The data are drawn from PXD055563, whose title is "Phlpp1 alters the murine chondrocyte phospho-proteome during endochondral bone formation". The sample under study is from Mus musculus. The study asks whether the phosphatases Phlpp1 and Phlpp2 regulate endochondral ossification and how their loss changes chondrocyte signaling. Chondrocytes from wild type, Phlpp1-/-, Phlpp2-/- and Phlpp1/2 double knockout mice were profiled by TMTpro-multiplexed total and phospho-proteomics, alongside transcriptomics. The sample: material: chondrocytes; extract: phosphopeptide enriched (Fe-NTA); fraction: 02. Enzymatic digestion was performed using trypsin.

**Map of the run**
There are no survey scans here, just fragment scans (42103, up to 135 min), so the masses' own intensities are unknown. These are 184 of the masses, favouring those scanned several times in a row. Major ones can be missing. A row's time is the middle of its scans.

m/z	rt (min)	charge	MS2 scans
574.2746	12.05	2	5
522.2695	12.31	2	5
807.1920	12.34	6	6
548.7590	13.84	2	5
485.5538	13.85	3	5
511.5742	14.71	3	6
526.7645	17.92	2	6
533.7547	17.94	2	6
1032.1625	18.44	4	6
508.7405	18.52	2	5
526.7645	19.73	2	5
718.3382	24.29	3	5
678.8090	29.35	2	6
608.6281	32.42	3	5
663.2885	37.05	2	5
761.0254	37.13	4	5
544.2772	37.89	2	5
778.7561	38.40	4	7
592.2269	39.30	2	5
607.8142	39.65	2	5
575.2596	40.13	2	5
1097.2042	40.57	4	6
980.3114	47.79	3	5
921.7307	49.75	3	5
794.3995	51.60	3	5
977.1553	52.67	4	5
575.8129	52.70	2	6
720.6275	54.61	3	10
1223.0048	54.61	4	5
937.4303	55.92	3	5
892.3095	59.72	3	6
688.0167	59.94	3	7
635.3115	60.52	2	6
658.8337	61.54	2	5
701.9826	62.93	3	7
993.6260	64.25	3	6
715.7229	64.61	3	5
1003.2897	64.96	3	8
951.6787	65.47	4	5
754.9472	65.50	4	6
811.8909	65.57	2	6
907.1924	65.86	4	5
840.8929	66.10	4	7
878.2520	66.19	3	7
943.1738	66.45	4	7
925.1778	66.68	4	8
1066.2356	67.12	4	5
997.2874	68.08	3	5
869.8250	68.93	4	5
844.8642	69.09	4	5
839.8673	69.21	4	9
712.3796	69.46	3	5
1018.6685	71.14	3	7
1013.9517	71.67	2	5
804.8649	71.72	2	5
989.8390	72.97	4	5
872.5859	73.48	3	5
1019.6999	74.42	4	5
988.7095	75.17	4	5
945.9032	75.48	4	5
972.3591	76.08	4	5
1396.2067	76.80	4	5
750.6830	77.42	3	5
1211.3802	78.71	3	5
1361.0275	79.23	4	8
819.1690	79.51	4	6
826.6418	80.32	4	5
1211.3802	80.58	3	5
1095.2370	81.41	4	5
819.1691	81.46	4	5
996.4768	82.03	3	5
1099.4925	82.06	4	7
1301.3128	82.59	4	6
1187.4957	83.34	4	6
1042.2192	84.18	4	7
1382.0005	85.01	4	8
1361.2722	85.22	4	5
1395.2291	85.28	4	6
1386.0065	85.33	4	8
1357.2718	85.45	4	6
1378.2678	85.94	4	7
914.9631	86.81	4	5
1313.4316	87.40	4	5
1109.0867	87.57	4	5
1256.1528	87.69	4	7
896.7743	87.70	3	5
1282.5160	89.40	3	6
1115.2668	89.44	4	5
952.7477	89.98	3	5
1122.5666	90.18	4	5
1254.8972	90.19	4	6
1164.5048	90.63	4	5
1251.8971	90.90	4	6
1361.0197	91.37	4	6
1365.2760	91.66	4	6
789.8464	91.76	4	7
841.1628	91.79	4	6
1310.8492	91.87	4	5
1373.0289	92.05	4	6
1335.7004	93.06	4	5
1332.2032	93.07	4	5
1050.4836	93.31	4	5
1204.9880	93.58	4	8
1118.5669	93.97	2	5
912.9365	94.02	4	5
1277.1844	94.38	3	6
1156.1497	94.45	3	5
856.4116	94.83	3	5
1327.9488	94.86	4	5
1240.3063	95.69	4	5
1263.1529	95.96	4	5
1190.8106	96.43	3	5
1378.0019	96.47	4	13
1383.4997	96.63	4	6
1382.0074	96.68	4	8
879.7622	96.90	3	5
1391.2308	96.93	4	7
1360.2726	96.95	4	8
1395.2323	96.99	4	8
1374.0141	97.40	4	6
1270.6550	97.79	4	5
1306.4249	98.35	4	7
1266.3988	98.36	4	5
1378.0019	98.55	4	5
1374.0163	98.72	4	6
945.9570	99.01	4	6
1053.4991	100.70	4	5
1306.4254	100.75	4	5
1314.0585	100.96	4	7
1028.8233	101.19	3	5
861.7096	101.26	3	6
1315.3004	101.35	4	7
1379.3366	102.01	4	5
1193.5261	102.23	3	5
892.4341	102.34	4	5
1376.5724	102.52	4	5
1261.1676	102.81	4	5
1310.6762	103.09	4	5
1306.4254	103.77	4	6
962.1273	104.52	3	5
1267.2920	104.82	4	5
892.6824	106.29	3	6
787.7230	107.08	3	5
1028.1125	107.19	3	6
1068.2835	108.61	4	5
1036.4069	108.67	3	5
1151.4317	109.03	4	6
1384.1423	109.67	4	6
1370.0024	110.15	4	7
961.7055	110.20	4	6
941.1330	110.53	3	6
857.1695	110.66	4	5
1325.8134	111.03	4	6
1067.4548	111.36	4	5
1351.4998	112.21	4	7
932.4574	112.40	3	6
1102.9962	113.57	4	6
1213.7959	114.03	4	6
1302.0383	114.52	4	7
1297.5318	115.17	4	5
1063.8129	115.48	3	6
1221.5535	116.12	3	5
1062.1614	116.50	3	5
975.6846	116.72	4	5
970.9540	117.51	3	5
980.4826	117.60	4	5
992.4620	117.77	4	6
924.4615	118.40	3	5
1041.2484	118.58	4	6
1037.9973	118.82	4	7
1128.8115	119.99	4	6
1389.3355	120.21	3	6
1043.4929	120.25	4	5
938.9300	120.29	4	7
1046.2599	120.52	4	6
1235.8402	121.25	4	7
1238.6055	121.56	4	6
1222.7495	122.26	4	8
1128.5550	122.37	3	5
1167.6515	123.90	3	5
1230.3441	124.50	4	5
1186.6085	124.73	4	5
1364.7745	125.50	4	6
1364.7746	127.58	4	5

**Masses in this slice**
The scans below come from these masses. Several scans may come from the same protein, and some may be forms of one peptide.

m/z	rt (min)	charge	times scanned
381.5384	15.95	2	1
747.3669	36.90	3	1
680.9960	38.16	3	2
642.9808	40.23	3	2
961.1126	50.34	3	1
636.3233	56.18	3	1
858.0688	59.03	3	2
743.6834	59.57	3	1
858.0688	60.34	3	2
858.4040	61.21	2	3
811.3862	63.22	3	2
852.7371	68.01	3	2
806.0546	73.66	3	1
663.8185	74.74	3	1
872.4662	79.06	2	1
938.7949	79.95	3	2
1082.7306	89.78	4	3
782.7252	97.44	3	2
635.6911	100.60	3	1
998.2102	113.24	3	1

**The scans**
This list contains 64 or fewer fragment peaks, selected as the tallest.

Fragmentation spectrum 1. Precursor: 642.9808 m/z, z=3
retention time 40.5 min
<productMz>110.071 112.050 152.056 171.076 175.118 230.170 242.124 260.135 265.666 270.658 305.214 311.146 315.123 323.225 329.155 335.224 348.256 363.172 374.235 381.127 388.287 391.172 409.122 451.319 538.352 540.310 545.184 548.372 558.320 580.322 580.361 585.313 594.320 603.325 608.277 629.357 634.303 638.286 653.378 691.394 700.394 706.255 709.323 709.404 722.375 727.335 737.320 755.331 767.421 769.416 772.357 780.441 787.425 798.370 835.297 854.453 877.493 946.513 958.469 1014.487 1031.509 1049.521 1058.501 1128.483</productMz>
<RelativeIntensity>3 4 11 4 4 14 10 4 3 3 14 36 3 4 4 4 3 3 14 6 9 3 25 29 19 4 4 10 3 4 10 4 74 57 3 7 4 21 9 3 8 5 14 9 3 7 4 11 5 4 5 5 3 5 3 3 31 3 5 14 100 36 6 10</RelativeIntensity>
Matches:
* (tmtpro)-S(ph)PSAASTSSNDSK(tmtpro) [high]
Protein: Arginine-glutamic acid dipeptide repeats protein (Rere, Q80TZ9)
Peak assignments: 305.214: tag ion; 451.319: y1; 538.352: y2; 558.320: b3-H3PO4; 629.357: b4-H3PO4; 638.286: b3-H2O; 653.378: y3; 700.394: b5-H3PO4; 709.323: b4-H2O; 727.335: b4; 767.421: y4; 787.425: b6-H3PO4; 798.370: b5; 854.453: y5

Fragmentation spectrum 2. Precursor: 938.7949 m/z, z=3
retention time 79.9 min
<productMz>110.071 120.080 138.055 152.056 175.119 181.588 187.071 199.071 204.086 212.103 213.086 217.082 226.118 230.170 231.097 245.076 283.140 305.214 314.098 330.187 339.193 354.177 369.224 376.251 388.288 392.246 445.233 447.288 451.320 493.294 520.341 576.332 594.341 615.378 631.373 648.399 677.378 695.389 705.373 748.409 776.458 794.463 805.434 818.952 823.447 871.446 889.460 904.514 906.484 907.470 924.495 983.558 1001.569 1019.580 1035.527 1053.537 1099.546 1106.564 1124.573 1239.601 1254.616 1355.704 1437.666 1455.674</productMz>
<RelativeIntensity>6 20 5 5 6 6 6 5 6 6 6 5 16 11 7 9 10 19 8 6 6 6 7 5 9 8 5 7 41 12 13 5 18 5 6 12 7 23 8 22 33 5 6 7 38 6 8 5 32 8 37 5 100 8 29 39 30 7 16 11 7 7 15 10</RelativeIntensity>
Matches:
* (tmtpro)-STTTQTEADESFLPQGAQS(ph)K(tmtpro) [high]
Protein: Protein FAM83D (Fam83d, Q9D7I8)
Peak assignments: 120.080: imm F; 187.071: internal AD; 199.071: internal ES-H2O; 213.086: internal TE-H2O; 217.082: internal ES; 226.118: internal PQ; 231.097: internal TE; 245.076: internal DE; 283.140: internal PQG; 305.214: tag ion; 354.177: internal PQGA; 392.246: b1; 451.320: y1; 493.294: b2; 520.341: y2-H3PO4; 576.332: b3-H2O; 594.341: b3; 648.399: y3-H3PO4; 677.378: b4-H2O; 695.389: b4; 776.458: y5-H3PO4; 805.434: b5-H2O; 823.447: b5; 904.514: y6-H3PO4; 906.484: b6-H2O; 907.470: b6-NH3; 924.495: b6; 1001.569: y7-H3PO4; 1035.527: b7-H2O; 1053.537: b7; 1099.546: y7; 1106.564: b8-H2O; 1124.573: b8; 1239.601: b9; 1437.666: b11-H2O; 1455.674: b11

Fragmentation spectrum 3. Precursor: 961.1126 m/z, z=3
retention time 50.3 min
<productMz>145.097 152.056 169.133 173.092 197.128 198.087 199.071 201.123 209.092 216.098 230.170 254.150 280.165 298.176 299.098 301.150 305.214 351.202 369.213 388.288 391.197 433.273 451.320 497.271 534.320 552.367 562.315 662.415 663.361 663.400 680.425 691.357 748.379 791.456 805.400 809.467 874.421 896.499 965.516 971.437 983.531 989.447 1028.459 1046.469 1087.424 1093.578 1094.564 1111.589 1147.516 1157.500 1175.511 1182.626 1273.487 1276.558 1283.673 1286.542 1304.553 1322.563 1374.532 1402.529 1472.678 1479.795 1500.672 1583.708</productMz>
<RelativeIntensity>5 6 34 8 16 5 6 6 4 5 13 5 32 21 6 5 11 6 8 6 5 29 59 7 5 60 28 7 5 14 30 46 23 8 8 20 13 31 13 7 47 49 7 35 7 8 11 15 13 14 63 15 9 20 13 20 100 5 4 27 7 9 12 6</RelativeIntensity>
Matches:
* (tmtpro)-QEEGGS(ph)DGEEPVTAQSSEQTK(tmtpro) [high]
Protein: Dystonin (Dst, S4R1P5)
Peak assignments: 145.097: internal TA-CO; 169.133: internal PV-CO; 173.092: internal TA; 197.128: internal PV; 198.087: internal QS-H2O; 201.123: internal VT; 216.098: internal QS; 280.165: internal PVT-H2O; 298.176: internal PVT; 301.150: internal TAQ; 305.214: tag ion; 369.213: internal PVTA; 433.273: b1; 451.320: y1; 497.271: internal PVTAQ; 534.320: a2; 552.367: y2; 562.315: b2; 662.415: y3-H2O; 663.361: a3; 663.400: y3-NH3; 680.425: y3; 691.357: b3; 748.379: b4; 791.456: y4-H2O; 805.400: b5; 809.467: y4; 874.421: b6-H3PO4; 896.499: y5; 965.516: y6-H2O; 983.531: y6; 989.447: b7-H3PO4; 1046.469: b8-H3PO4; 1087.424: b7; 1093.578: y7-H2O; 1094.564: y7-NH3; 1111.589: y7; 1175.511: b9-H3PO4; 1182.626: y8; 1273.487: b9; 1283.673: y9; 1304.553: b10-H3PO4; 1374.532: a10; 1402.529: b10; 1479.795: y11; 1500.672: b12-H3PO4

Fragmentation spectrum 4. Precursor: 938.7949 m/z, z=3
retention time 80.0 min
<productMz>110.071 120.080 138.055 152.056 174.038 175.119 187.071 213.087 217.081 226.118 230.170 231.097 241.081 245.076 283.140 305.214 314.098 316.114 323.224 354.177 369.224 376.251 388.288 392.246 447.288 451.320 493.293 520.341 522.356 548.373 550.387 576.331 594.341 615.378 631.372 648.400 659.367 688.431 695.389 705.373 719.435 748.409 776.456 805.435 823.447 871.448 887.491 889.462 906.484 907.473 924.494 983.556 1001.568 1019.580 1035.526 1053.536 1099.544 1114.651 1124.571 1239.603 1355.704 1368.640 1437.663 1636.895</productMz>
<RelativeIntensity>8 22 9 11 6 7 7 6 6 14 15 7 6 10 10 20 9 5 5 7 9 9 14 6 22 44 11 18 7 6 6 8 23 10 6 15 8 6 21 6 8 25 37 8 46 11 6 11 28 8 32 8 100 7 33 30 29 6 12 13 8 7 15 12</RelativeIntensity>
Same precursor as scan 2 and at about the same time. The peaks in common include that scan's b4, b5, b6, b7, b8, b9, y1 and y7.
Matches:
* (tmtpro)-STTTQTEADESFLPQGAQS(ph)K(tmtpro) [high]
Protein: Protein FAM83D (Fam83d, Q9D7I8)
Peak assignments: 120.080: imm F; 187.071: internal AD; 213.087: internal TE-H2O; 217.081: internal ES; 226.118: internal PQ; 231.097: internal TE; 245.076: internal DE; 283.140: internal PQG; 305.214: tag ion; 316.114: internal EAD; 354.177: internal PQGA; 392.246: b1; 451.320: y1; 493.293: b2; 520.341: y2-H3PO4; 576.331: b3-H2O; 594.341: b3; 648.400: y3-H3PO4; 695.389: b4; 719.435: y4-H3PO4; 776.456: y5-H3PO4; 805.435: b5-H2O; 823.447: b5; 906.484: b6-H2O; 907.473: b6-NH3; 924.494: b6; 1001.568: y7-H3PO4; 1035.526: b7-H2O; 1053.536: b7; 1099.544: y7; 1114.651: y8-H3PO4; 1124.571: b8; 1239.603: b9; 1368.640: b10; 1437.663: b11-H2O

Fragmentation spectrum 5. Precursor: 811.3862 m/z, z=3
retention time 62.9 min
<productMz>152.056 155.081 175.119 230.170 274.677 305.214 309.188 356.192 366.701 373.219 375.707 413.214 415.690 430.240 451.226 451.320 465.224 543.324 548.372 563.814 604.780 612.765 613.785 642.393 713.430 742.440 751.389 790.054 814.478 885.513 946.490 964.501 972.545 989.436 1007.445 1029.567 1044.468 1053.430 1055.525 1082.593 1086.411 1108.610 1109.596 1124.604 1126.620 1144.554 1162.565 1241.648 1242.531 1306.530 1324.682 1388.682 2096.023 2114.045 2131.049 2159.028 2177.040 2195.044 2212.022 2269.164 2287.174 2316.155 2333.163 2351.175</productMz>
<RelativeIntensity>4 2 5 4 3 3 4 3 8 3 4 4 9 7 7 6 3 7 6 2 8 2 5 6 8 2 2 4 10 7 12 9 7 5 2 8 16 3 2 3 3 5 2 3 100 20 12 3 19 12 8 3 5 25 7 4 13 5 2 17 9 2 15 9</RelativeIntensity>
Matches:
* (tmtpro)-SRS(ph)DVDM(ox)DPGSATAVLGPTR [medium]
* (tmtpro)-S(ph)RSDVDM(ox)DPGSATAVLGPTR [very low]
The fragments leave the site open.
Protein: Isoform 5 of Rho guanine nucleotide exchange factor 1 (Arhgef1, Q61210-5) (or a close relative)
Peak assignments (top candidate): 155.081: internal PG; 175.119: y1; 274.677: b2++; 305.214: tag ion; 309.188: b3-H3PO4++; 356.192: y3-NH3; 366.701: b4-H3PO4++; 373.219: y3; 413.214: y4-NH3; 415.690: b4++; 430.240: y4; 465.224: b5++; 543.324: y5; 563.814: y12++; 604.780: b8-H3PO4++; 642.393: y6; 713.430: y7; 790.054: p-CH4SO+++; 814.478: y8; 885.513: y9; 946.490: b6-H3PO4; 972.545: y10; 1029.567: y11; 1044.468: b6; 1108.610: y12-H2O; 1109.596: y12-NH3; 1126.620: y12; 1241.648: y13; 1242.531: b8-CH4SO; 1306.530: b8; 1324.682: y14-CH4SO; 1388.682: y14

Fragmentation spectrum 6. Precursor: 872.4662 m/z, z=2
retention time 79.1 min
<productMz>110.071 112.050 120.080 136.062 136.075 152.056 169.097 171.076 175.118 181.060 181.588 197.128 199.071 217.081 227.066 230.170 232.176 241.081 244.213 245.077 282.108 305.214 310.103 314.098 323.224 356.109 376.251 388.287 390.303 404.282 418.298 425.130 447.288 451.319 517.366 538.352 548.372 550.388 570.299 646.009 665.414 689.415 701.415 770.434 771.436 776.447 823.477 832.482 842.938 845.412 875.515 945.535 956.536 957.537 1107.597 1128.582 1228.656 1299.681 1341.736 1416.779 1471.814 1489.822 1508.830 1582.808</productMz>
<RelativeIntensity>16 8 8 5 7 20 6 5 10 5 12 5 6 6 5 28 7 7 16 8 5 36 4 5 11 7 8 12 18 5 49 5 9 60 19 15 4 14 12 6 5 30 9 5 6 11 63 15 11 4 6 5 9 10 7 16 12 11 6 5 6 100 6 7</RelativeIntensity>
Matches:
* (tmtpro)-LVGDSVS(ph)YSK(tmtpro) with an M+1 precursor [high]
Protein: Sodium-dependent phosphate transporter 2 (Slc20a2, Q80UP8)
Peak assignments: 136.075: imm Y; 305.214: tag ion; 390.303: a1; 418.298: b1; 451.319: y1; 517.366: b2; 538.352: y2; 689.415: b4; 701.415: y3; 770.434: y4-H3PO4; 771.436: y4-H3PO4 M+1; 776.447: b5; 875.515: b6; 956.536: y6-H3PO4; 957.537: y6-H3PO4 M+1; 1107.597: b8-H3PO4; 1128.582: y8-H3PO4

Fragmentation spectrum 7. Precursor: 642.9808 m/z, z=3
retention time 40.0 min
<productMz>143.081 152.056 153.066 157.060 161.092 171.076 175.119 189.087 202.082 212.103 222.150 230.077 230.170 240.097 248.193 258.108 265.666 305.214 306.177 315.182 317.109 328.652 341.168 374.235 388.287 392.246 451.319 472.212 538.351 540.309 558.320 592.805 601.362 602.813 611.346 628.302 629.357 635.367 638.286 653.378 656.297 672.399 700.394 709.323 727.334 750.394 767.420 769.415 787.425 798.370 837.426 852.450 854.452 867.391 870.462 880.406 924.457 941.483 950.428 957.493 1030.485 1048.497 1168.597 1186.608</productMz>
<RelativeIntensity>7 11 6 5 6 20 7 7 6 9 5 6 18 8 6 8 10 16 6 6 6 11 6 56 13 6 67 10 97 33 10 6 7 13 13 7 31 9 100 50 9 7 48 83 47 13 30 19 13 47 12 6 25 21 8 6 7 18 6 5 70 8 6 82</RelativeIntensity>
Same precursor as scan 1 and at about the same time. Shared peaks include that scan's b4, b5, y1, y2, y3, y4 and y5.
Matches:
* (tmtpro)-S(ph)PSAASTSSNDSK(tmtpro) [high]
Protein: Arginine-glutamic acid dipeptide repeats protein (Rere, Q80TZ9)
Peak assignments: 143.081: internal AA; 161.092: internal ST-CO; 171.076: internal ST-H2O; 189.087: internal ST; 202.082: internal SN; 230.077: internal ND; 305.214: tag ion; 317.109: internal SND; 451.319: y1; 472.212: b1; 538.351: y2; 558.320: b3-H3PO4; 628.302: a3; 629.357: b4-H3PO4; 635.367: y3-H2O; 638.286: b3-H2O; 653.378: y3; 656.297: b3; 700.394: b5-H3PO4; 709.323: b4-H2O; 727.334: b4; 750.394: y4-NH3; 767.420: y4; 787.425: b6-H3PO4; 798.370: b5; 837.426: y5-NH3; 854.452: y5; 867.391: b6-H2O; 924.457: y6-NH3; 941.483: y6

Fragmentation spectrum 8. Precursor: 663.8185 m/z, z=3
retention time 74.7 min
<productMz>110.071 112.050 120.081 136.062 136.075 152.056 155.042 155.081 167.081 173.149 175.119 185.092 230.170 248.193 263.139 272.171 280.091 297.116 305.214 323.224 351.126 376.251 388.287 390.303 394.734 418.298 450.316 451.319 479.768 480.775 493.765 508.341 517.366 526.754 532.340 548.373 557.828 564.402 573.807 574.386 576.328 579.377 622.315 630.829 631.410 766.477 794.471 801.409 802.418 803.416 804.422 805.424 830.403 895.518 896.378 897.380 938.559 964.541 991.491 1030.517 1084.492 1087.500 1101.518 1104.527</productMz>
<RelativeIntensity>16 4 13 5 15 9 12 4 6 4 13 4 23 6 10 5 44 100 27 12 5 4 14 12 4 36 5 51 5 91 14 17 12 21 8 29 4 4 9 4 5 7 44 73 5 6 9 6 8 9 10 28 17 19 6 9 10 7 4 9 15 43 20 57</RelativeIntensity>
Matches: none found

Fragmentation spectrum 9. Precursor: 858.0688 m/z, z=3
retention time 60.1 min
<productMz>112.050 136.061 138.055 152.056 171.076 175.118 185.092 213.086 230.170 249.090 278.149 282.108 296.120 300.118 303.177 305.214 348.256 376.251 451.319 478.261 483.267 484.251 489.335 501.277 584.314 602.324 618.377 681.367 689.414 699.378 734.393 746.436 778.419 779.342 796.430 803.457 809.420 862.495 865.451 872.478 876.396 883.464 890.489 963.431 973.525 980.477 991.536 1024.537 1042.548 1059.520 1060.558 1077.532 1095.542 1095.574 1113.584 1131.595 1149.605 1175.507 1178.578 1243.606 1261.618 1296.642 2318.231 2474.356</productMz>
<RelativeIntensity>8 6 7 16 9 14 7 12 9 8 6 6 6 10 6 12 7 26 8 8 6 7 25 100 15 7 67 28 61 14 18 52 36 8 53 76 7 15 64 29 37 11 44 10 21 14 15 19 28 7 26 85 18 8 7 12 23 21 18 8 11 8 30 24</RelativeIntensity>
Matches:
* (tmtpro)-ALEAGGSTSAM(ox)TPDSPPT(ph)PTQR [low]
* (tmtpro)-ALEAGGSTSAM(ox)TPDS(ph)PPTPTQR [low]
The fragments leave the site open.
Protein: Interferon gamma receptor 1 (Ifngr1, P15261)
Peak assignments (top candidate): 175.118: y1; 185.092: internal SP; 213.086: internal PD; 249.090: internal M(ox)T; 282.108: internal PDS-H2O; 300.118: internal PDS; 303.177: y2; 305.214: tag ion; 348.256: a1; 376.251: b1; 483.267: y4-H2O; 484.251: y4-NH3; 489.335: b2; 501.277: y4; 584.314: y5-H3PO4; 618.377: b3; 681.367: y6-H3PO4; 689.414: b4; 746.436: b5; 778.419: y7-H3PO4; 779.342: y6; 803.457: b6; 862.495: a7; 865.451: y8-H3PO4; 872.478: b7-H2O; 876.396: y7; 890.489: b7; 963.431: y8; 973.525: b8-H2O; 980.477: y9-H3PO4; 991.536: b8; 1060.558: b9-H2O; 1077.532: y10-H3PO4; 1131.595: b10-H2O; 1149.605: b10; 1175.507: y10; 1178.578: y11-H3PO4; 1296.642: b11

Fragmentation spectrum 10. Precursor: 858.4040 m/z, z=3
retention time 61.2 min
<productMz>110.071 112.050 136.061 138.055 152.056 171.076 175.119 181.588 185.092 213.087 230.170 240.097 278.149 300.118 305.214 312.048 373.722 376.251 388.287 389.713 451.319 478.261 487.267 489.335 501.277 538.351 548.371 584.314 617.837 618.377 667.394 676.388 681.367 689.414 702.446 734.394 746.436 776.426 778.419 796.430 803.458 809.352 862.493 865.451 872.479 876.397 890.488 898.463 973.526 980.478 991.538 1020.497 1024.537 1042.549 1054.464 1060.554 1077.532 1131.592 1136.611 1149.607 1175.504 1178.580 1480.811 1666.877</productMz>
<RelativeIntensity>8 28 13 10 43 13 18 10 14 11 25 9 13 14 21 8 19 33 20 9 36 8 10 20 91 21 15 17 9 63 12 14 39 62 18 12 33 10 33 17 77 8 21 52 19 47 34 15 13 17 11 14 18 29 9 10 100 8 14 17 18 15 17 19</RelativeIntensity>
Matches:
* (tmtpro)-ALEAGGSTSAM(ox)TPDSPPT(ph)PTQR with an M+1 precursor [high]
Protein: Interferon gamma receptor 1 (Ifngr1, P15261)
Peak assignments: 175.119: y1; 185.092: internal SP; 213.087: internal PD; 300.118: internal PDS; 305.214: tag ion; 376.251: b1; 389.713: y7-H3PO4++; 489.335: b2; 501.277: y4; 584.314: y5-H3PO4; 618.377: b3; 681.367: y6-H3PO4; 689.414: b4; 746.436: b5; 778.419: y7-H3PO4; 803.458: b6; 862.493: a7; 865.451: y8-H3PO4; 872.479: b7-H2O; 876.397: y7; 890.488: b7; 973.526: b8-H2O; 980.478: y9-H3PO4; 991.538: b8; 1060.554: b9-H2O; 1077.532: y10-H3PO4; 1131.592: b10-H2O; 1149.607: b10; 1175.504: y10; 1178.580: y11-H3PO4

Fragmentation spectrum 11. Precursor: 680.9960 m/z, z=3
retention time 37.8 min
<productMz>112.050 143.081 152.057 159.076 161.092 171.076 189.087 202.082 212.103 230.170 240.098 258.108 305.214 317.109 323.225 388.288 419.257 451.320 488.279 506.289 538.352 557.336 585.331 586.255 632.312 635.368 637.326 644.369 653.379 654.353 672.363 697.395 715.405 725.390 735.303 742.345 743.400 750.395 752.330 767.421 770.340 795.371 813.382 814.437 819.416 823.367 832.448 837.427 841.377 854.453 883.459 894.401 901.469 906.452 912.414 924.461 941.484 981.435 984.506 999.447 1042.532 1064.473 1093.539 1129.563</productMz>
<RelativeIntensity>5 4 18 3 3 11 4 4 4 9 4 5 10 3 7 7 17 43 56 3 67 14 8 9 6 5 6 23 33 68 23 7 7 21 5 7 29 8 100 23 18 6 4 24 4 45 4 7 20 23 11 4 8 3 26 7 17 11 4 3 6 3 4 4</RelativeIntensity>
Against scan 1, the neutral mass is about 114.05 Da heavier. The peaks in common include that scan's y1, y2, y3, y4 and y5. Shifted by that mass: that scan's b4 to 841.377 (b5 here), b5 to 912.414 (b6 here).
Matches:
* (tmtpro)-NS(ph)PSAASTSSNDSK(tmtpro) [high]
Protein: Arginine-glutamic acid dipeptide repeats protein (Rere, Q80TZ9)
Peak assignments: 143.081: internal AA; 159.076: internal SA; 161.092: internal ST-CO; 171.076: internal ST-H2O; 189.087: internal ST; 202.082: internal SN; 305.214: tag ion; 317.109: internal SND; 419.257: b1; 451.320: y1; 488.279: b2-H3PO4; 538.352: y2; 585.331: b3-H3PO4; 586.255: b2; 635.368: y3-H2O; 653.379: y3; 672.363: b4-H3PO4; 742.345: a4; 743.400: b5-H3PO4; 750.395: y4-NH3; 752.330: b4-H2O; 767.421: y4; 770.340: b4; 813.382: a5; 814.437: b6-H3PO4; 823.367: b5-H2O; 837.427: y5-NH3; 841.377: b5; 854.453: y5; 894.401: b6-H2O; 901.469: b7-H3PO4; 912.414: b6; 924.461: y6-NH3; 941.484: y6; 981.435: b7-H2O; 999.447: b7; 1042.532: y7; 1129.563: y8

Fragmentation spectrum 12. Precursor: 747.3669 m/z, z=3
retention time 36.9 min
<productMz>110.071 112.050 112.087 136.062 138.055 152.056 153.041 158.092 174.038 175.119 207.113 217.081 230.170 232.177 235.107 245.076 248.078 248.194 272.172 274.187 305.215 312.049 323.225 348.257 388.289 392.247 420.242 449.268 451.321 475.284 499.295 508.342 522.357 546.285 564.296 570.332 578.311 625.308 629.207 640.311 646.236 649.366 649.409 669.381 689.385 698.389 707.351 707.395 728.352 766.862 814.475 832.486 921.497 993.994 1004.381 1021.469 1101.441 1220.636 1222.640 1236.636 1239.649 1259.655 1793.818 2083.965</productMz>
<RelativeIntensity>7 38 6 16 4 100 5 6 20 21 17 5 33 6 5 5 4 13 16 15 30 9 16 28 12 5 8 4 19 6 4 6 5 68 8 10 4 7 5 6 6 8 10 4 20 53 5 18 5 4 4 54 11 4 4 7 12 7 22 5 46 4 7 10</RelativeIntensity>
Matches:
* (tmtpro)-GSEEK(tmtpro)PTQENNY(ph)R [fairly high]
Protein: Sodium-dependent phosphate transporter 2 (Slc20a2, Q80UP8)
Peak assignments: 112.087: imm R-NH3; 158.092: y1-NH3; 175.119: y1; 305.215: tag ion; 449.268: b2; 570.332: b5++; 578.311: b3; 629.207: y4-NH3; 646.236: y4; 669.381: b7++; 707.351: b4; 1004.381: y7; 1101.441: y8

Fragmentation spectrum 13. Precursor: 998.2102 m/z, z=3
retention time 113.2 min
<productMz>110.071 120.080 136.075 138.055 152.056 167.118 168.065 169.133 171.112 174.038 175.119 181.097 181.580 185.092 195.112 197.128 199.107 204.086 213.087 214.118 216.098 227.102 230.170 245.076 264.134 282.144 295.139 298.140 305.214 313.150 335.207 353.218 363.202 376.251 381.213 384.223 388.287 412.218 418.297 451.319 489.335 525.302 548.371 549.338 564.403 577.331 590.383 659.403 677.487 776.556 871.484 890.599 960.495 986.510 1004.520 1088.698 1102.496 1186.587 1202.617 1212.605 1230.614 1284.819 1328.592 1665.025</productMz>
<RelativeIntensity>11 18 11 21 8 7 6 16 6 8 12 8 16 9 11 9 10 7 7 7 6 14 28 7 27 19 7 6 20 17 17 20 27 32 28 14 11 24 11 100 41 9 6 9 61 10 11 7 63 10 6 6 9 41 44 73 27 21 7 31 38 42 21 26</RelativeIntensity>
Matches:
* (tmtpro)-ALTS(ph)TEDPEPPSVPVPTNVLIK(tmtpro) [medium]
* (tmtpro)-ALTST(ph)EDPEPPSVPVPTNVLIK(tmtpro) [very low]
The fragments leave the site open.
Protein: Interferon gamma receptor 1 (Ifngr1, P15261)
Peak assignments (top candidate): 167.118: internal PP-CO; 169.133: internal VP-CO; 171.112: internal PT-CO; 181.097: internal PT-H2O; 185.092: internal PS; 195.112: internal PP; 197.128: internal VP; 199.107: internal PT; 213.087: internal DP; 214.118: internal NV; 216.098: internal TN; 227.102: internal PE; 245.076: internal ED; 264.134: internal PPS-H2O; 282.144: internal PPS; 295.139: internal PTN-H2O; 305.214: tag ion; 313.150: internal PTN; 376.251: b1; 381.213: internal PPSV; 412.218: internal VPTN; 451.319: y1; 489.335: b2; 525.302: internal PTNVL; 564.403: y2; 577.331: internal PPSVPV; 590.383: b3; 659.403: b4-H3PO4; 677.487: y3; 776.556: y4; 890.599: y5; 1004.520: b7-H3PO4; 1088.698: y7; 1102.496: b7; 1230.614: b9-H3PO4; 1284.819: y9; 1328.592: b9; 1665.025: y13

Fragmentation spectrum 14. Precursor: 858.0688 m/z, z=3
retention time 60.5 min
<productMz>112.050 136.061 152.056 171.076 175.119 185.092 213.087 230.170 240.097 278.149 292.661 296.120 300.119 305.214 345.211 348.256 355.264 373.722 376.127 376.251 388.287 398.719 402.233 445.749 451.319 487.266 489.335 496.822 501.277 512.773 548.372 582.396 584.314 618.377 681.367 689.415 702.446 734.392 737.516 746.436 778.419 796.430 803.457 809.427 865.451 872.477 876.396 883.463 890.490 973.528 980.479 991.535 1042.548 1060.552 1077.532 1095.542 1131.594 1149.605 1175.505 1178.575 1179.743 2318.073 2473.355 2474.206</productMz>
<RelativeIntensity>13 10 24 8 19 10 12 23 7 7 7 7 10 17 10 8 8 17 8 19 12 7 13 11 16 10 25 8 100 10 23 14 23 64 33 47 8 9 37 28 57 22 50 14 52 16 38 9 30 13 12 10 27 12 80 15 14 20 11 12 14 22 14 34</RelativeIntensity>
Matches:
* (tmtpro)-ALEAGGSTSAM(ox)TPDSPPT(ph)PTQR [high]
Protein: Interferon gamma receptor 1 (Ifngr1, P15261)
Peak assignments: 175.119: y1; 185.092: internal SP; 213.087: internal PD; 292.661: y5-H3PO4++; 300.119: internal PDS; 305.214: tag ion; 348.256: a1; 376.127: internal PPT(ph); 376.251: b1; 489.335: b2; 501.277: y4; 584.314: y5-H3PO4; 618.377: b3; 681.367: y6-H3PO4; 689.415: b4; 746.436: b5; 778.419: y7-H3PO4; 803.457: b6; 865.451: y8-H3PO4; 872.477: b7-H2O; 876.396: y7; 890.490: b7; 973.528: b8-H2O; 980.479: y9-H3PO4; 991.535: b8; 1060.552: b9-H2O; 1077.532: y10-H3PO4; 1131.594: b10-H2O; 1149.605: b10; 1175.505: y10; 1178.575: y11-H3PO4

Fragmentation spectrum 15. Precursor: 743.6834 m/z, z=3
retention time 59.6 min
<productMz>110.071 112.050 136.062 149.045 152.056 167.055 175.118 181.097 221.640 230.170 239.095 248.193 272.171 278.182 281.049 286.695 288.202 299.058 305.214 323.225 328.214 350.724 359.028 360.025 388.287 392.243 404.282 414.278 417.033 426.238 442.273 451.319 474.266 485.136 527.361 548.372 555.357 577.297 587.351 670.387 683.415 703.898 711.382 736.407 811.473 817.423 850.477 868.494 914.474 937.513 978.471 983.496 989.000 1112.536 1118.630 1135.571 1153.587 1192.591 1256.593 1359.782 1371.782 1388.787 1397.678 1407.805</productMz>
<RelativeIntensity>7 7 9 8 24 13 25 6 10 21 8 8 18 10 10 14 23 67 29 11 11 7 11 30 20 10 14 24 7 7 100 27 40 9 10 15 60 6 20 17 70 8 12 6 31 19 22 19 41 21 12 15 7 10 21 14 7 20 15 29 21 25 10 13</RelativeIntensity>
Matches:
* (tmtpro)-HLQQGSES(ph)PM(ox)M(ox)IGELR [fairly high]
* (tmtpro)-HLQQGS(ph)ESPM(ox)M(ox)IGELR [very low]
The fragments leave the site open.
Protein: Ubiquitin carboxyl-terminal hydrolase 24 (Usp24, B1AY13)
Peak assignments (top candidate): 110.071: imm H; 175.118: y1; 221.640: b1++; 278.182: b2++; 288.202: y2; 305.214: tag ion; 414.278: a1; 426.238: b5-NH3++; 442.273: b1; 474.266: y4; 527.361: a2; 555.357: b2; 577.297: b8-H3PO4++; 587.351: y5; 670.387: y6-CH4SO; 683.415: b3; 811.473: b4; 817.423: y7-CH4SO; 850.477: b5-H2O; 868.494: b5; 914.474: y8-CH4SO; 937.513: b6-H2O; 978.471: y8; 1153.587: b8-H3PO4; 1397.678: b10-H3PO4

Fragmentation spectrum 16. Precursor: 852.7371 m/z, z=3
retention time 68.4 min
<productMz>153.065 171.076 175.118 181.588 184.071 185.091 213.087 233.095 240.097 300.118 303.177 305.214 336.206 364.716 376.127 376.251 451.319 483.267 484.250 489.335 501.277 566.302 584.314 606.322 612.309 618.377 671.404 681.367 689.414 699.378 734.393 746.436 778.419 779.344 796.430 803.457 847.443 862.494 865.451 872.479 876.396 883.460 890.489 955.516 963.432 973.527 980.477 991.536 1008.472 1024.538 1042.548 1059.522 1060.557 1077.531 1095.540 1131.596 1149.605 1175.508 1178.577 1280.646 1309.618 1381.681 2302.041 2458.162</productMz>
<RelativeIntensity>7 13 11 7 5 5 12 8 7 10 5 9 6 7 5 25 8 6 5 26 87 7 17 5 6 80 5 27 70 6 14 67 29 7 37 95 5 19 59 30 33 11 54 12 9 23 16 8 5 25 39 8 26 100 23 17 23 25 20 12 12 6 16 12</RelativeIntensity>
Relative to scan 14, the neutral mass is about 16.00 Da lighter. Shared peaks include that scan's b6, b7, b8, b10, y1, y4, y7 and y10.
Matches:
* (tmtpro)-ALEAGGSTSAMTPDSPPT(ph)PTQR [fairly high]
* (tmtpro)-ALEAGGSTSAMTPDS(ph)PPTPTQR [very low]
The fragments leave the site open.
Protein: Interferon gamma receptor 1 (Ifngr1, P15261)
Peak assignments (top candidate): 175.118: y1; 185.091: internal SP; 213.087: internal PD; 233.095: internal MT; 300.118: internal PDS; 303.177: y2; 305.214: tag ion; 376.127: internal PPT(ph); 376.251: b1; 483.267: y4-H2O; 484.250: y4-NH3; 489.335: b2; 501.277: y4; 584.314: y5-H3PO4; 618.377: b3; 671.404: b4-H2O; 681.367: y6-H3PO4; 689.414: b4; 746.436: b5; 778.419: y7-H3PO4; 779.344: y6; 803.457: b6; 862.494: a7; 865.451: y8-H3PO4; 872.479: b7-H2O; 876.396: y7; 890.489: b7; 963.432: y8; 973.527: b8-H2O; 980.477: y9-H3PO4; 991.536: b8; 1060.557: b9-H2O; 1077.531: y10-H3PO4; 1131.596: b10-H2O; 1149.605: b10; 1175.508: y10; 1178.577: y11-H3PO4; 1280.646: b11; 1309.618: y12-H3PO4; 1381.681: b12

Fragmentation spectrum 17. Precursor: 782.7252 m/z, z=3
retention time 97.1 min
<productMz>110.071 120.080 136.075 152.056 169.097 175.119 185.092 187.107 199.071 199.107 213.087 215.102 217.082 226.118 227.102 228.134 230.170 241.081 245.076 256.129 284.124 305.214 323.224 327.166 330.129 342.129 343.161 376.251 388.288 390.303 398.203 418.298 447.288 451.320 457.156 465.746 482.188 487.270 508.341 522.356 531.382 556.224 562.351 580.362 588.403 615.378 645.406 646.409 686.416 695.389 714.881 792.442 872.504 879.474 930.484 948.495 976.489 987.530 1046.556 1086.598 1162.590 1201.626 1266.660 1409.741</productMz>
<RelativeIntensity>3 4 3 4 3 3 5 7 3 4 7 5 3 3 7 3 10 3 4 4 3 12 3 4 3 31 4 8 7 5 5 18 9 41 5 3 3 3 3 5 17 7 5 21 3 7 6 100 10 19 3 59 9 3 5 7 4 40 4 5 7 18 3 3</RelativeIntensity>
Matches:
* (tmtpro)-LLDPEDVDVS(ph)SPDEK(tmtpro) [medium]
* (tmtpro)-LLDPEDVDVSS(ph)PDEK(tmtpro) [very low]
The fragments leave the site open.
Protein: Dystonin (Dst, S4R1P5)
Peak assignments (top candidate): 185.092: internal SP; 187.107: internal DV-CO; 199.107: internal PE-CO; 213.087: internal DP; 215.102: internal DV; 217.082: internal ED-CO; 227.102: internal PE; 245.076: internal ED; 305.214: tag ion; 330.129: internal DVD; 342.129: internal DPE; 390.303: a1; 418.298: b1; 451.320: y1; 457.156: internal DPED; 531.382: b2; 556.224: internal PEDVD; 562.351: y2-H2O; 580.362: y2; 646.409: b3; 695.389: y3; 792.442: y4; 872.504: b5; 879.474: y5; 948.495: y6-H3PO4; 987.530: b6; 1086.598: b7; 1162.590: y8-H3PO4; 1201.626: b8

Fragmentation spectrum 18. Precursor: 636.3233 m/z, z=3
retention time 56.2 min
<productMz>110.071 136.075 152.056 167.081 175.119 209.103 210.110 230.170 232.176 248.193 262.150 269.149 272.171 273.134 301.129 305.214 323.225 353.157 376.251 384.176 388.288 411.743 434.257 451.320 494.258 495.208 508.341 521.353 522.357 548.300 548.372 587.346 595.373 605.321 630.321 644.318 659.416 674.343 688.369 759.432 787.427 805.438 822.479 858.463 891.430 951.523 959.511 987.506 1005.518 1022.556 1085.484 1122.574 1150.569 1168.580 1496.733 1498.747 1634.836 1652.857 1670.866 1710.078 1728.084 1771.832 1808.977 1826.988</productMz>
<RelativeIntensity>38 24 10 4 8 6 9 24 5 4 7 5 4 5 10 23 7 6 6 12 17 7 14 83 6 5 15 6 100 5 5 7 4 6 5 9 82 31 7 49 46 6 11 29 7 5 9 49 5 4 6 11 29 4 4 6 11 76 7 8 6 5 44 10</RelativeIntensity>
Matches:
* (tmtpro)-EGGGS(ph)LAEYHAK(tmtpro) [high]
Protein: Apolipoprotein A-I (APOA1, P15497, Bos taurus), a common contaminant
Peak assignments: 110.071: imm H; 136.075: imm Y; 209.103: internal HA; 273.134: internal YH-CO; 301.129: internal YH; 305.214: tag ion; 411.743: y4++; 434.257: b1; 451.320: y1; 522.357: y2; 548.300: b3; 605.321: b4; 630.321: p-H2O+++; 644.318: b10-H3PO4++; 659.416: y3; 674.343: b5-H3PO4; 688.369: y11-H3PO4++; 787.427: b6-H3PO4; 822.479: y4; 858.463: b7-H3PO4; 951.523: y5; 987.506: b8-H3PO4; 1022.556: y6; 1085.484: b8; 1150.569: b9-H3PO4

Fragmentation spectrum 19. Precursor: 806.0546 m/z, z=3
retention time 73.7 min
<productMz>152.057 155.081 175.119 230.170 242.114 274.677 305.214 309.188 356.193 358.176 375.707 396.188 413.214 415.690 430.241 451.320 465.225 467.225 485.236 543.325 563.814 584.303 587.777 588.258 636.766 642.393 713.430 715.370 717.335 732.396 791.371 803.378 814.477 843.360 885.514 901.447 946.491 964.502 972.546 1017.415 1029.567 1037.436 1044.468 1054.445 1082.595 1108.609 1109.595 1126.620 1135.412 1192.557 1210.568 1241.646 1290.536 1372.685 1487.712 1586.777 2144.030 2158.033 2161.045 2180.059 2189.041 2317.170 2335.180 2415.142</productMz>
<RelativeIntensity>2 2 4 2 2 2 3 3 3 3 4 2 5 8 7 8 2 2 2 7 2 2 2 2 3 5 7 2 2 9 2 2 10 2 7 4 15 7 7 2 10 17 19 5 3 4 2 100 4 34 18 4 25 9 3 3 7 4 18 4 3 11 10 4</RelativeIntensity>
Matches:
* (tmtpro)-SRS(ph)DVDMDPGSATAVLGPTR [medium]
* (tmtpro)-S(ph)RSDVDMDPGSATAVLGPTR [very low]
The fragments leave the site open.
Protein: Isoform 5 of Rho guanine nucleotide exchange factor 1 (Arhgef1, Q61210-5) (or a close relative)
Peak assignments (top candidate): 155.081: internal PG; 175.119: y1; 242.114: internal PGS; 274.677: b2++; 305.214: tag ion; 309.188: b3-H3PO4++; 356.193: y3-NH3; 358.176: b3++; 413.214: y4-NH3; 415.690: b4++; 430.241: y4; 465.225: b5++; 485.236: internal PGSATA; 543.325: y5; 563.814: y12++; 588.258: b7++; 636.766: b8-H2O++; 642.393: y6; 713.430: y7; 717.335: b11-H3PO4++; 732.396: b4-H3PO4; 803.378: b13-H3PO4++; 814.477: y8; 843.360: b13-H2O++; 885.514: y9; 946.491: b6-H3PO4; 972.546: y10; 1029.567: y11; 1044.468: b6; 1108.609: y12-H2O; 1109.595: y12-NH3; 1126.620: y12; 1192.557: b8-H3PO4; 1241.646: y13; 1290.536: b8; 1372.685: y14; 1487.712: y15; 1586.777: y16

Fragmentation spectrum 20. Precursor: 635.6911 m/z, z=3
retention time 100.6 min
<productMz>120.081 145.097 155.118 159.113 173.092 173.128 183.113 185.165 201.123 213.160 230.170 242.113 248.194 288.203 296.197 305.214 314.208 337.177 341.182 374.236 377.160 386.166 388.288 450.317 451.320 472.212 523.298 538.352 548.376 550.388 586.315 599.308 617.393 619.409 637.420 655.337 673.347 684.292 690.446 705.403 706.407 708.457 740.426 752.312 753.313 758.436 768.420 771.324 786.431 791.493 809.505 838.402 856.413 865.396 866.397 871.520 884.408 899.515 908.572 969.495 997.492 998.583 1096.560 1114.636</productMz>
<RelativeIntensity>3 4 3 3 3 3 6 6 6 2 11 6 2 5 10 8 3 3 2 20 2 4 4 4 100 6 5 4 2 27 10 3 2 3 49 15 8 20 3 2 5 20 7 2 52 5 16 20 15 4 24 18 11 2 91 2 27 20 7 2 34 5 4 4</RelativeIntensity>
Matches:
* (tmtpro)-S(ph)PDSILVTASVK(tmtpro) [high]
Protein: Serine/threonine-protein kinase Sgk1 (Sgk1, Q9WVC6)
Peak assignments: 145.097: internal TA-CO; 173.092: internal TA; 173.128: internal SI-CO; 183.113: internal SI-H2O; 185.165: internal LV-CO; 201.123: internal SI; 213.160: internal LV; 296.197: internal SIL-H2O; 305.214: tag ion; 314.208: internal SIL; 451.320: y1; 472.212: b1; 550.388: y2; 586.315: b3-H3PO4; 619.409: y3-H2O; 637.420: y3; 673.347: b4-H3PO4; 684.292: b3; 690.446: y4-H2O; 708.457: y4; 753.313: b4-H2O; 771.324: b4; 786.431: b5-H3PO4; 791.493: y5-H2O; 809.505: y5; 856.413: a5; 866.397: b5-H2O; 884.408: b5; 899.515: b6-H3PO4; 908.572: y6; 969.495: a6; 997.492: b6; 998.583: b7-H3PO4; 1096.560: b7

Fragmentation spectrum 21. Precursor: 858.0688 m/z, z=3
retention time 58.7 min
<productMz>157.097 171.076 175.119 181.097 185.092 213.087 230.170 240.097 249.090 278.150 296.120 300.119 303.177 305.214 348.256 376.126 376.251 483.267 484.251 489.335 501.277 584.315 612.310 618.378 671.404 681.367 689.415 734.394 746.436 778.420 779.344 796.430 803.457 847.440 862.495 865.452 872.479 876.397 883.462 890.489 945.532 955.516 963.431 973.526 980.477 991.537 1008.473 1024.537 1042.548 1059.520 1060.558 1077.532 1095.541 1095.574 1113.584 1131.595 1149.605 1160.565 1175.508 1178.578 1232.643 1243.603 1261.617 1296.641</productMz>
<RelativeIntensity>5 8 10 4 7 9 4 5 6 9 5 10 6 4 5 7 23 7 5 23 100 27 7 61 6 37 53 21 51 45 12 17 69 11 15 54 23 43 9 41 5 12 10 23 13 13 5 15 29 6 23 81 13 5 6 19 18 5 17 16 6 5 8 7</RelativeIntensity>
The same precursor as scan 14, but 2 min earlier. Shared peaks include that scan's b6, b7, b8, b10, y1, y4, y7 and y10.
Matches:
* (tmtpro)-ALEAGGSTSAM(ox)TPDSPPT(ph)PTQR [high]
Protein: Interferon gamma receptor 1 (Ifngr1, P15261)
Peak assignments: 157.097: internal SP-CO; 175.119: y1; 185.092: internal SP; 213.087: internal PD; 249.090: internal M(ox)T; 300.119: internal PDS; 303.177: y2; 305.214: tag ion; 348.256: a1; 376.126: internal PPT(ph); 376.251: b1; 483.267: y4-H2O; 484.251: y4-NH3; 489.335: b2; 501.277: y4; 584.315: y5-H3PO4; 618.378: b3; 671.404: b4-H2O; 681.367: y6-H3PO4; 689.415: b4; 746.436: b5; 778.420: y7-H3PO4; 779.344: y6; 803.457: b6; 862.495: a7; 865.452: y8-H3PO4; 872.479: b7-H2O; 876.397: y7; 890.489: b7; 963.431: y8; 973.526: b8-H2O; 980.477: y9-H3PO4; 991.537: b8; 1060.558: b9-H2O; 1077.532: y10-H3PO4; 1131.595: b10-H2O; 1149.605: b10; 1175.508: y10; 1178.578: y11-H3PO4; 1232.643: b11-CH4SO; 1296.641: b11

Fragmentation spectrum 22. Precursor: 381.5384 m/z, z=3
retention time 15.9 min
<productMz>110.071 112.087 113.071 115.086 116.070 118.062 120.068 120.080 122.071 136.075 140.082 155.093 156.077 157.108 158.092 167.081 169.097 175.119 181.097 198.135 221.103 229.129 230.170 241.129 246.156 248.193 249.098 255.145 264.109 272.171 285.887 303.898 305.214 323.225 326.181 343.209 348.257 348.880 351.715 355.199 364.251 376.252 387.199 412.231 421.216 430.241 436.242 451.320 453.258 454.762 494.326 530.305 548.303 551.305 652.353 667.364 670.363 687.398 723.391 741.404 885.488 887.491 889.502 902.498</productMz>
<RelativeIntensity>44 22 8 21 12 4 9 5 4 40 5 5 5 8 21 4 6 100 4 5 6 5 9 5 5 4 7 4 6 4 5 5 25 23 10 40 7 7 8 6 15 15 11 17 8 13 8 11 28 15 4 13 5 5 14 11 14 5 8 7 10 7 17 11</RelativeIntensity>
Matches:
* (tmtpro)-AT(ph)RSPAR [medium]
* (tmtpro)-ATRS(ph)PAR [very low]
The fragments leave the site open.
Protein: TRIO and F-actin-binding protein (Triobp, Q99KW3)
Peak assignments (top candidate): 112.087: imm R-NH3; 157.108: y1-H2O; 158.092: y1-NH3; 175.119: y1; 229.129: y2-NH3; 246.156: y2; 305.214: tag ion; 326.181: y3-NH3; 343.209: y3; 348.257: a1; 348.880: p-H3PO4+++; 351.715: b4-H3PO4++; 376.252: b1; 412.231: y4-H2O; 430.241: y4

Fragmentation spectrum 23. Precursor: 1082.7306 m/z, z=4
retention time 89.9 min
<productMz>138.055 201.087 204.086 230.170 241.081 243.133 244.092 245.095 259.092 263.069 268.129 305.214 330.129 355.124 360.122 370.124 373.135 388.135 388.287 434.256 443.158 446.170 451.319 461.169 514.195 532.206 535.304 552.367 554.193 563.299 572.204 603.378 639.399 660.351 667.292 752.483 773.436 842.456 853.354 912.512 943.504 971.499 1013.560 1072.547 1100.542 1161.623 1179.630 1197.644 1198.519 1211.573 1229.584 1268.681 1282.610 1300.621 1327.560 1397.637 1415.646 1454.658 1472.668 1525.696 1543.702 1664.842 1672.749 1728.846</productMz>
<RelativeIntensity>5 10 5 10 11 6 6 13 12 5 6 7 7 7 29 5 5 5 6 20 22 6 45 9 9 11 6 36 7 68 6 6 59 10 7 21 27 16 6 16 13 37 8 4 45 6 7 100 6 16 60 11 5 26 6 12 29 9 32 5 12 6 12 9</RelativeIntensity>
Matches:
* (tmtpro)-EEPLS(ph)EEEADGAELEAEEEEPM(ox)DTAPSTC(cam)LSTK(tmtpro) [high]
Protein: DNA-directed RNA polymerase III subunit RPC5 (Polr3e, Q9CZT4)
Peak assignments: 201.087: internal EA; 241.081: internal EE-H2O; 243.133: internal EL; 244.092: internal ADG; 245.095: internal PM(ox); 259.092: internal EE; 263.069: internal M(ox)D; 305.214: tag ion; 330.129: internal EEA; 360.122: internal PM(ox)D; 370.124: internal EEE-H2O; 373.135: internal EADG; 388.135: internal EEE; 434.256: b1; 446.170: internal PSTC(cam); 451.319: y1; 461.169: internal PM(ox)DT; 532.206: internal PM(ox)DTA; 535.304: a2; 552.367: y2; 563.299: b2; 639.399: y3; 660.351: b3; 752.483: y4; 773.436: b4; 842.456: b5-H3PO4; 912.512: y5; 971.499: b6-H3PO4; 1013.560: y6; 1100.542: b7-H3PO4; 1179.630: y8-H2O; 1197.644: y8; 1198.519: b7; 1229.584: b8-H3PO4; 1268.681: y9; 1300.621: b9-H3PO4; 1327.560: b8; 1415.646: b10-H3PO4; 1472.668: b11-H3PO4; 1543.702: b12-H3PO4; 1664.842: y13-CH4SO; 1672.749: b13-H3PO4; 1728.846: y13

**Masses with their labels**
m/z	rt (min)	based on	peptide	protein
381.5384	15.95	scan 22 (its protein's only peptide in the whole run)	(tmtpro)-AT(ph)RSPAR (site uncertain)	Triobp (rests on one peptide)
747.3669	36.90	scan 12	(tmtpro)-GSEEK(tmtpro)PTQENNY(ph)R	Slc20a2
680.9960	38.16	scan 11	(tmtpro)-NS(ph)PSAASTSSNDSK(tmtpro)	Rere
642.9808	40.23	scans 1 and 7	(tmtpro)-S(ph)PSAASTSSNDSK(tmtpro)	Rere
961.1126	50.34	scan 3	(tmtpro)-QEEGGS(ph)DGEEPVTAQSSEQTK(tmtpro)	Dst
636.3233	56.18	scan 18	(tmtpro)-EGGGS(ph)LAEYHAK(tmtpro)	APOA1 of Bos taurus, a contaminant
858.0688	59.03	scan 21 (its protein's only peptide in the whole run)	(tmtpro)-ALEAGGSTSAM(ox)TPDSPPT(ph)PTQR	Ifngr1 (rests on one peptide)
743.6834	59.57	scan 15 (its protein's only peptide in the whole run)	(tmtpro)-HLQQGSES(ph)PM(ox)M(ox)IGELR (site uncertain)	Usp24 (rests on one peptide)
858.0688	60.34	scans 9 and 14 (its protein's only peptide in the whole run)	(tmtpro)-ALEAGGSTSAM(ox)TPDSPPT(ph)PTQR	Ifngr1 (rests on one peptide)
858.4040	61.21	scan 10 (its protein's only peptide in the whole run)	(tmtpro)-ALEAGGSTSAM(ox)TPDSPPT(ph)PTQR with an M+1 precursor	Ifngr1 (rests on one peptide)
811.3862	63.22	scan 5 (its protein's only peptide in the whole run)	(tmtpro)-SRS(ph)DVDM(ox)DPGSATAVLGPTR (site uncertain)	Arhgef1 (or a close relative) (rests on one peptide)
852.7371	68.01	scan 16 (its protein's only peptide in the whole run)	(tmtpro)-ALEAGGSTSAMTPDSPPT(ph)PTQR (site uncertain)	Ifngr1 (rests on one peptide)
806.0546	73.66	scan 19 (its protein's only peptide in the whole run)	(tmtpro)-SRS(ph)DVDMDPGSATAVLGPTR (site uncertain)	Arhgef1 (or a close relative) (rests on one peptide)
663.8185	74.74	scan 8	unknown	-
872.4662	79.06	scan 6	(tmtpro)-LVGDSVS(ph)YSK(tmtpro) with an M+1 precursor	Slc20a2
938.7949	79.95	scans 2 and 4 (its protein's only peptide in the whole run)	(tmtpro)-STTTQTEADESFLPQGAQS(ph)K(tmtpro)	Fam83d (rests on one peptide)
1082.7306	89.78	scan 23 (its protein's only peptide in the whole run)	(tmtpro)-EEPLS(ph)EEEADGAELEAEEEEPM(ox)DTAPSTC(cam)LSTK(tmtpro)	Polr3e (rests on one peptide)
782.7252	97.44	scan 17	(tmtpro)-LLDPEDVDVS(ph)SPDEK(tmtpro) (site uncertain)	Dst
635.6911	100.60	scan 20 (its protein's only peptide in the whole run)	(tmtpro)-S(ph)PDSILVTASVK(tmtpro)	Sgk1 (rests on one peptide)
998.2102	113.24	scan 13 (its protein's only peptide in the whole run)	(tmtpro)-ALTS(ph)TEDPEPPSVPVPTNVLIK(tmtpro) (site uncertain)	Ifngr1 (rests on one peptide)

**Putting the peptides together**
- Scans 1, 7 and 11: 2 peptides of Arginine-glutamic acid dipeptide repeats protein (Rere, Q80TZ9). These scans cover residues 612-625 of its 1558 residues.
- Scans 3 and 17: 2 peptides of Dystonin (Dst, S4R1P5). These scans cover residues 405-419 and 2143-2163 of its 7717 residues.
- Scans 6 and 12: 2 peptides of Sodium-dependent phosphate transporter 2 (Slc20a2, Q80UP8). These scans cover residues 366-378 and 417-426 of its 656 residues.
- Scans 9, 10, 13, 14, 16 and 21: 2 peptides of Interferon gamma receptor 1 (Ifngr1, P15261). These scans cover residues 26-47 and 356-377 of its 477 residues.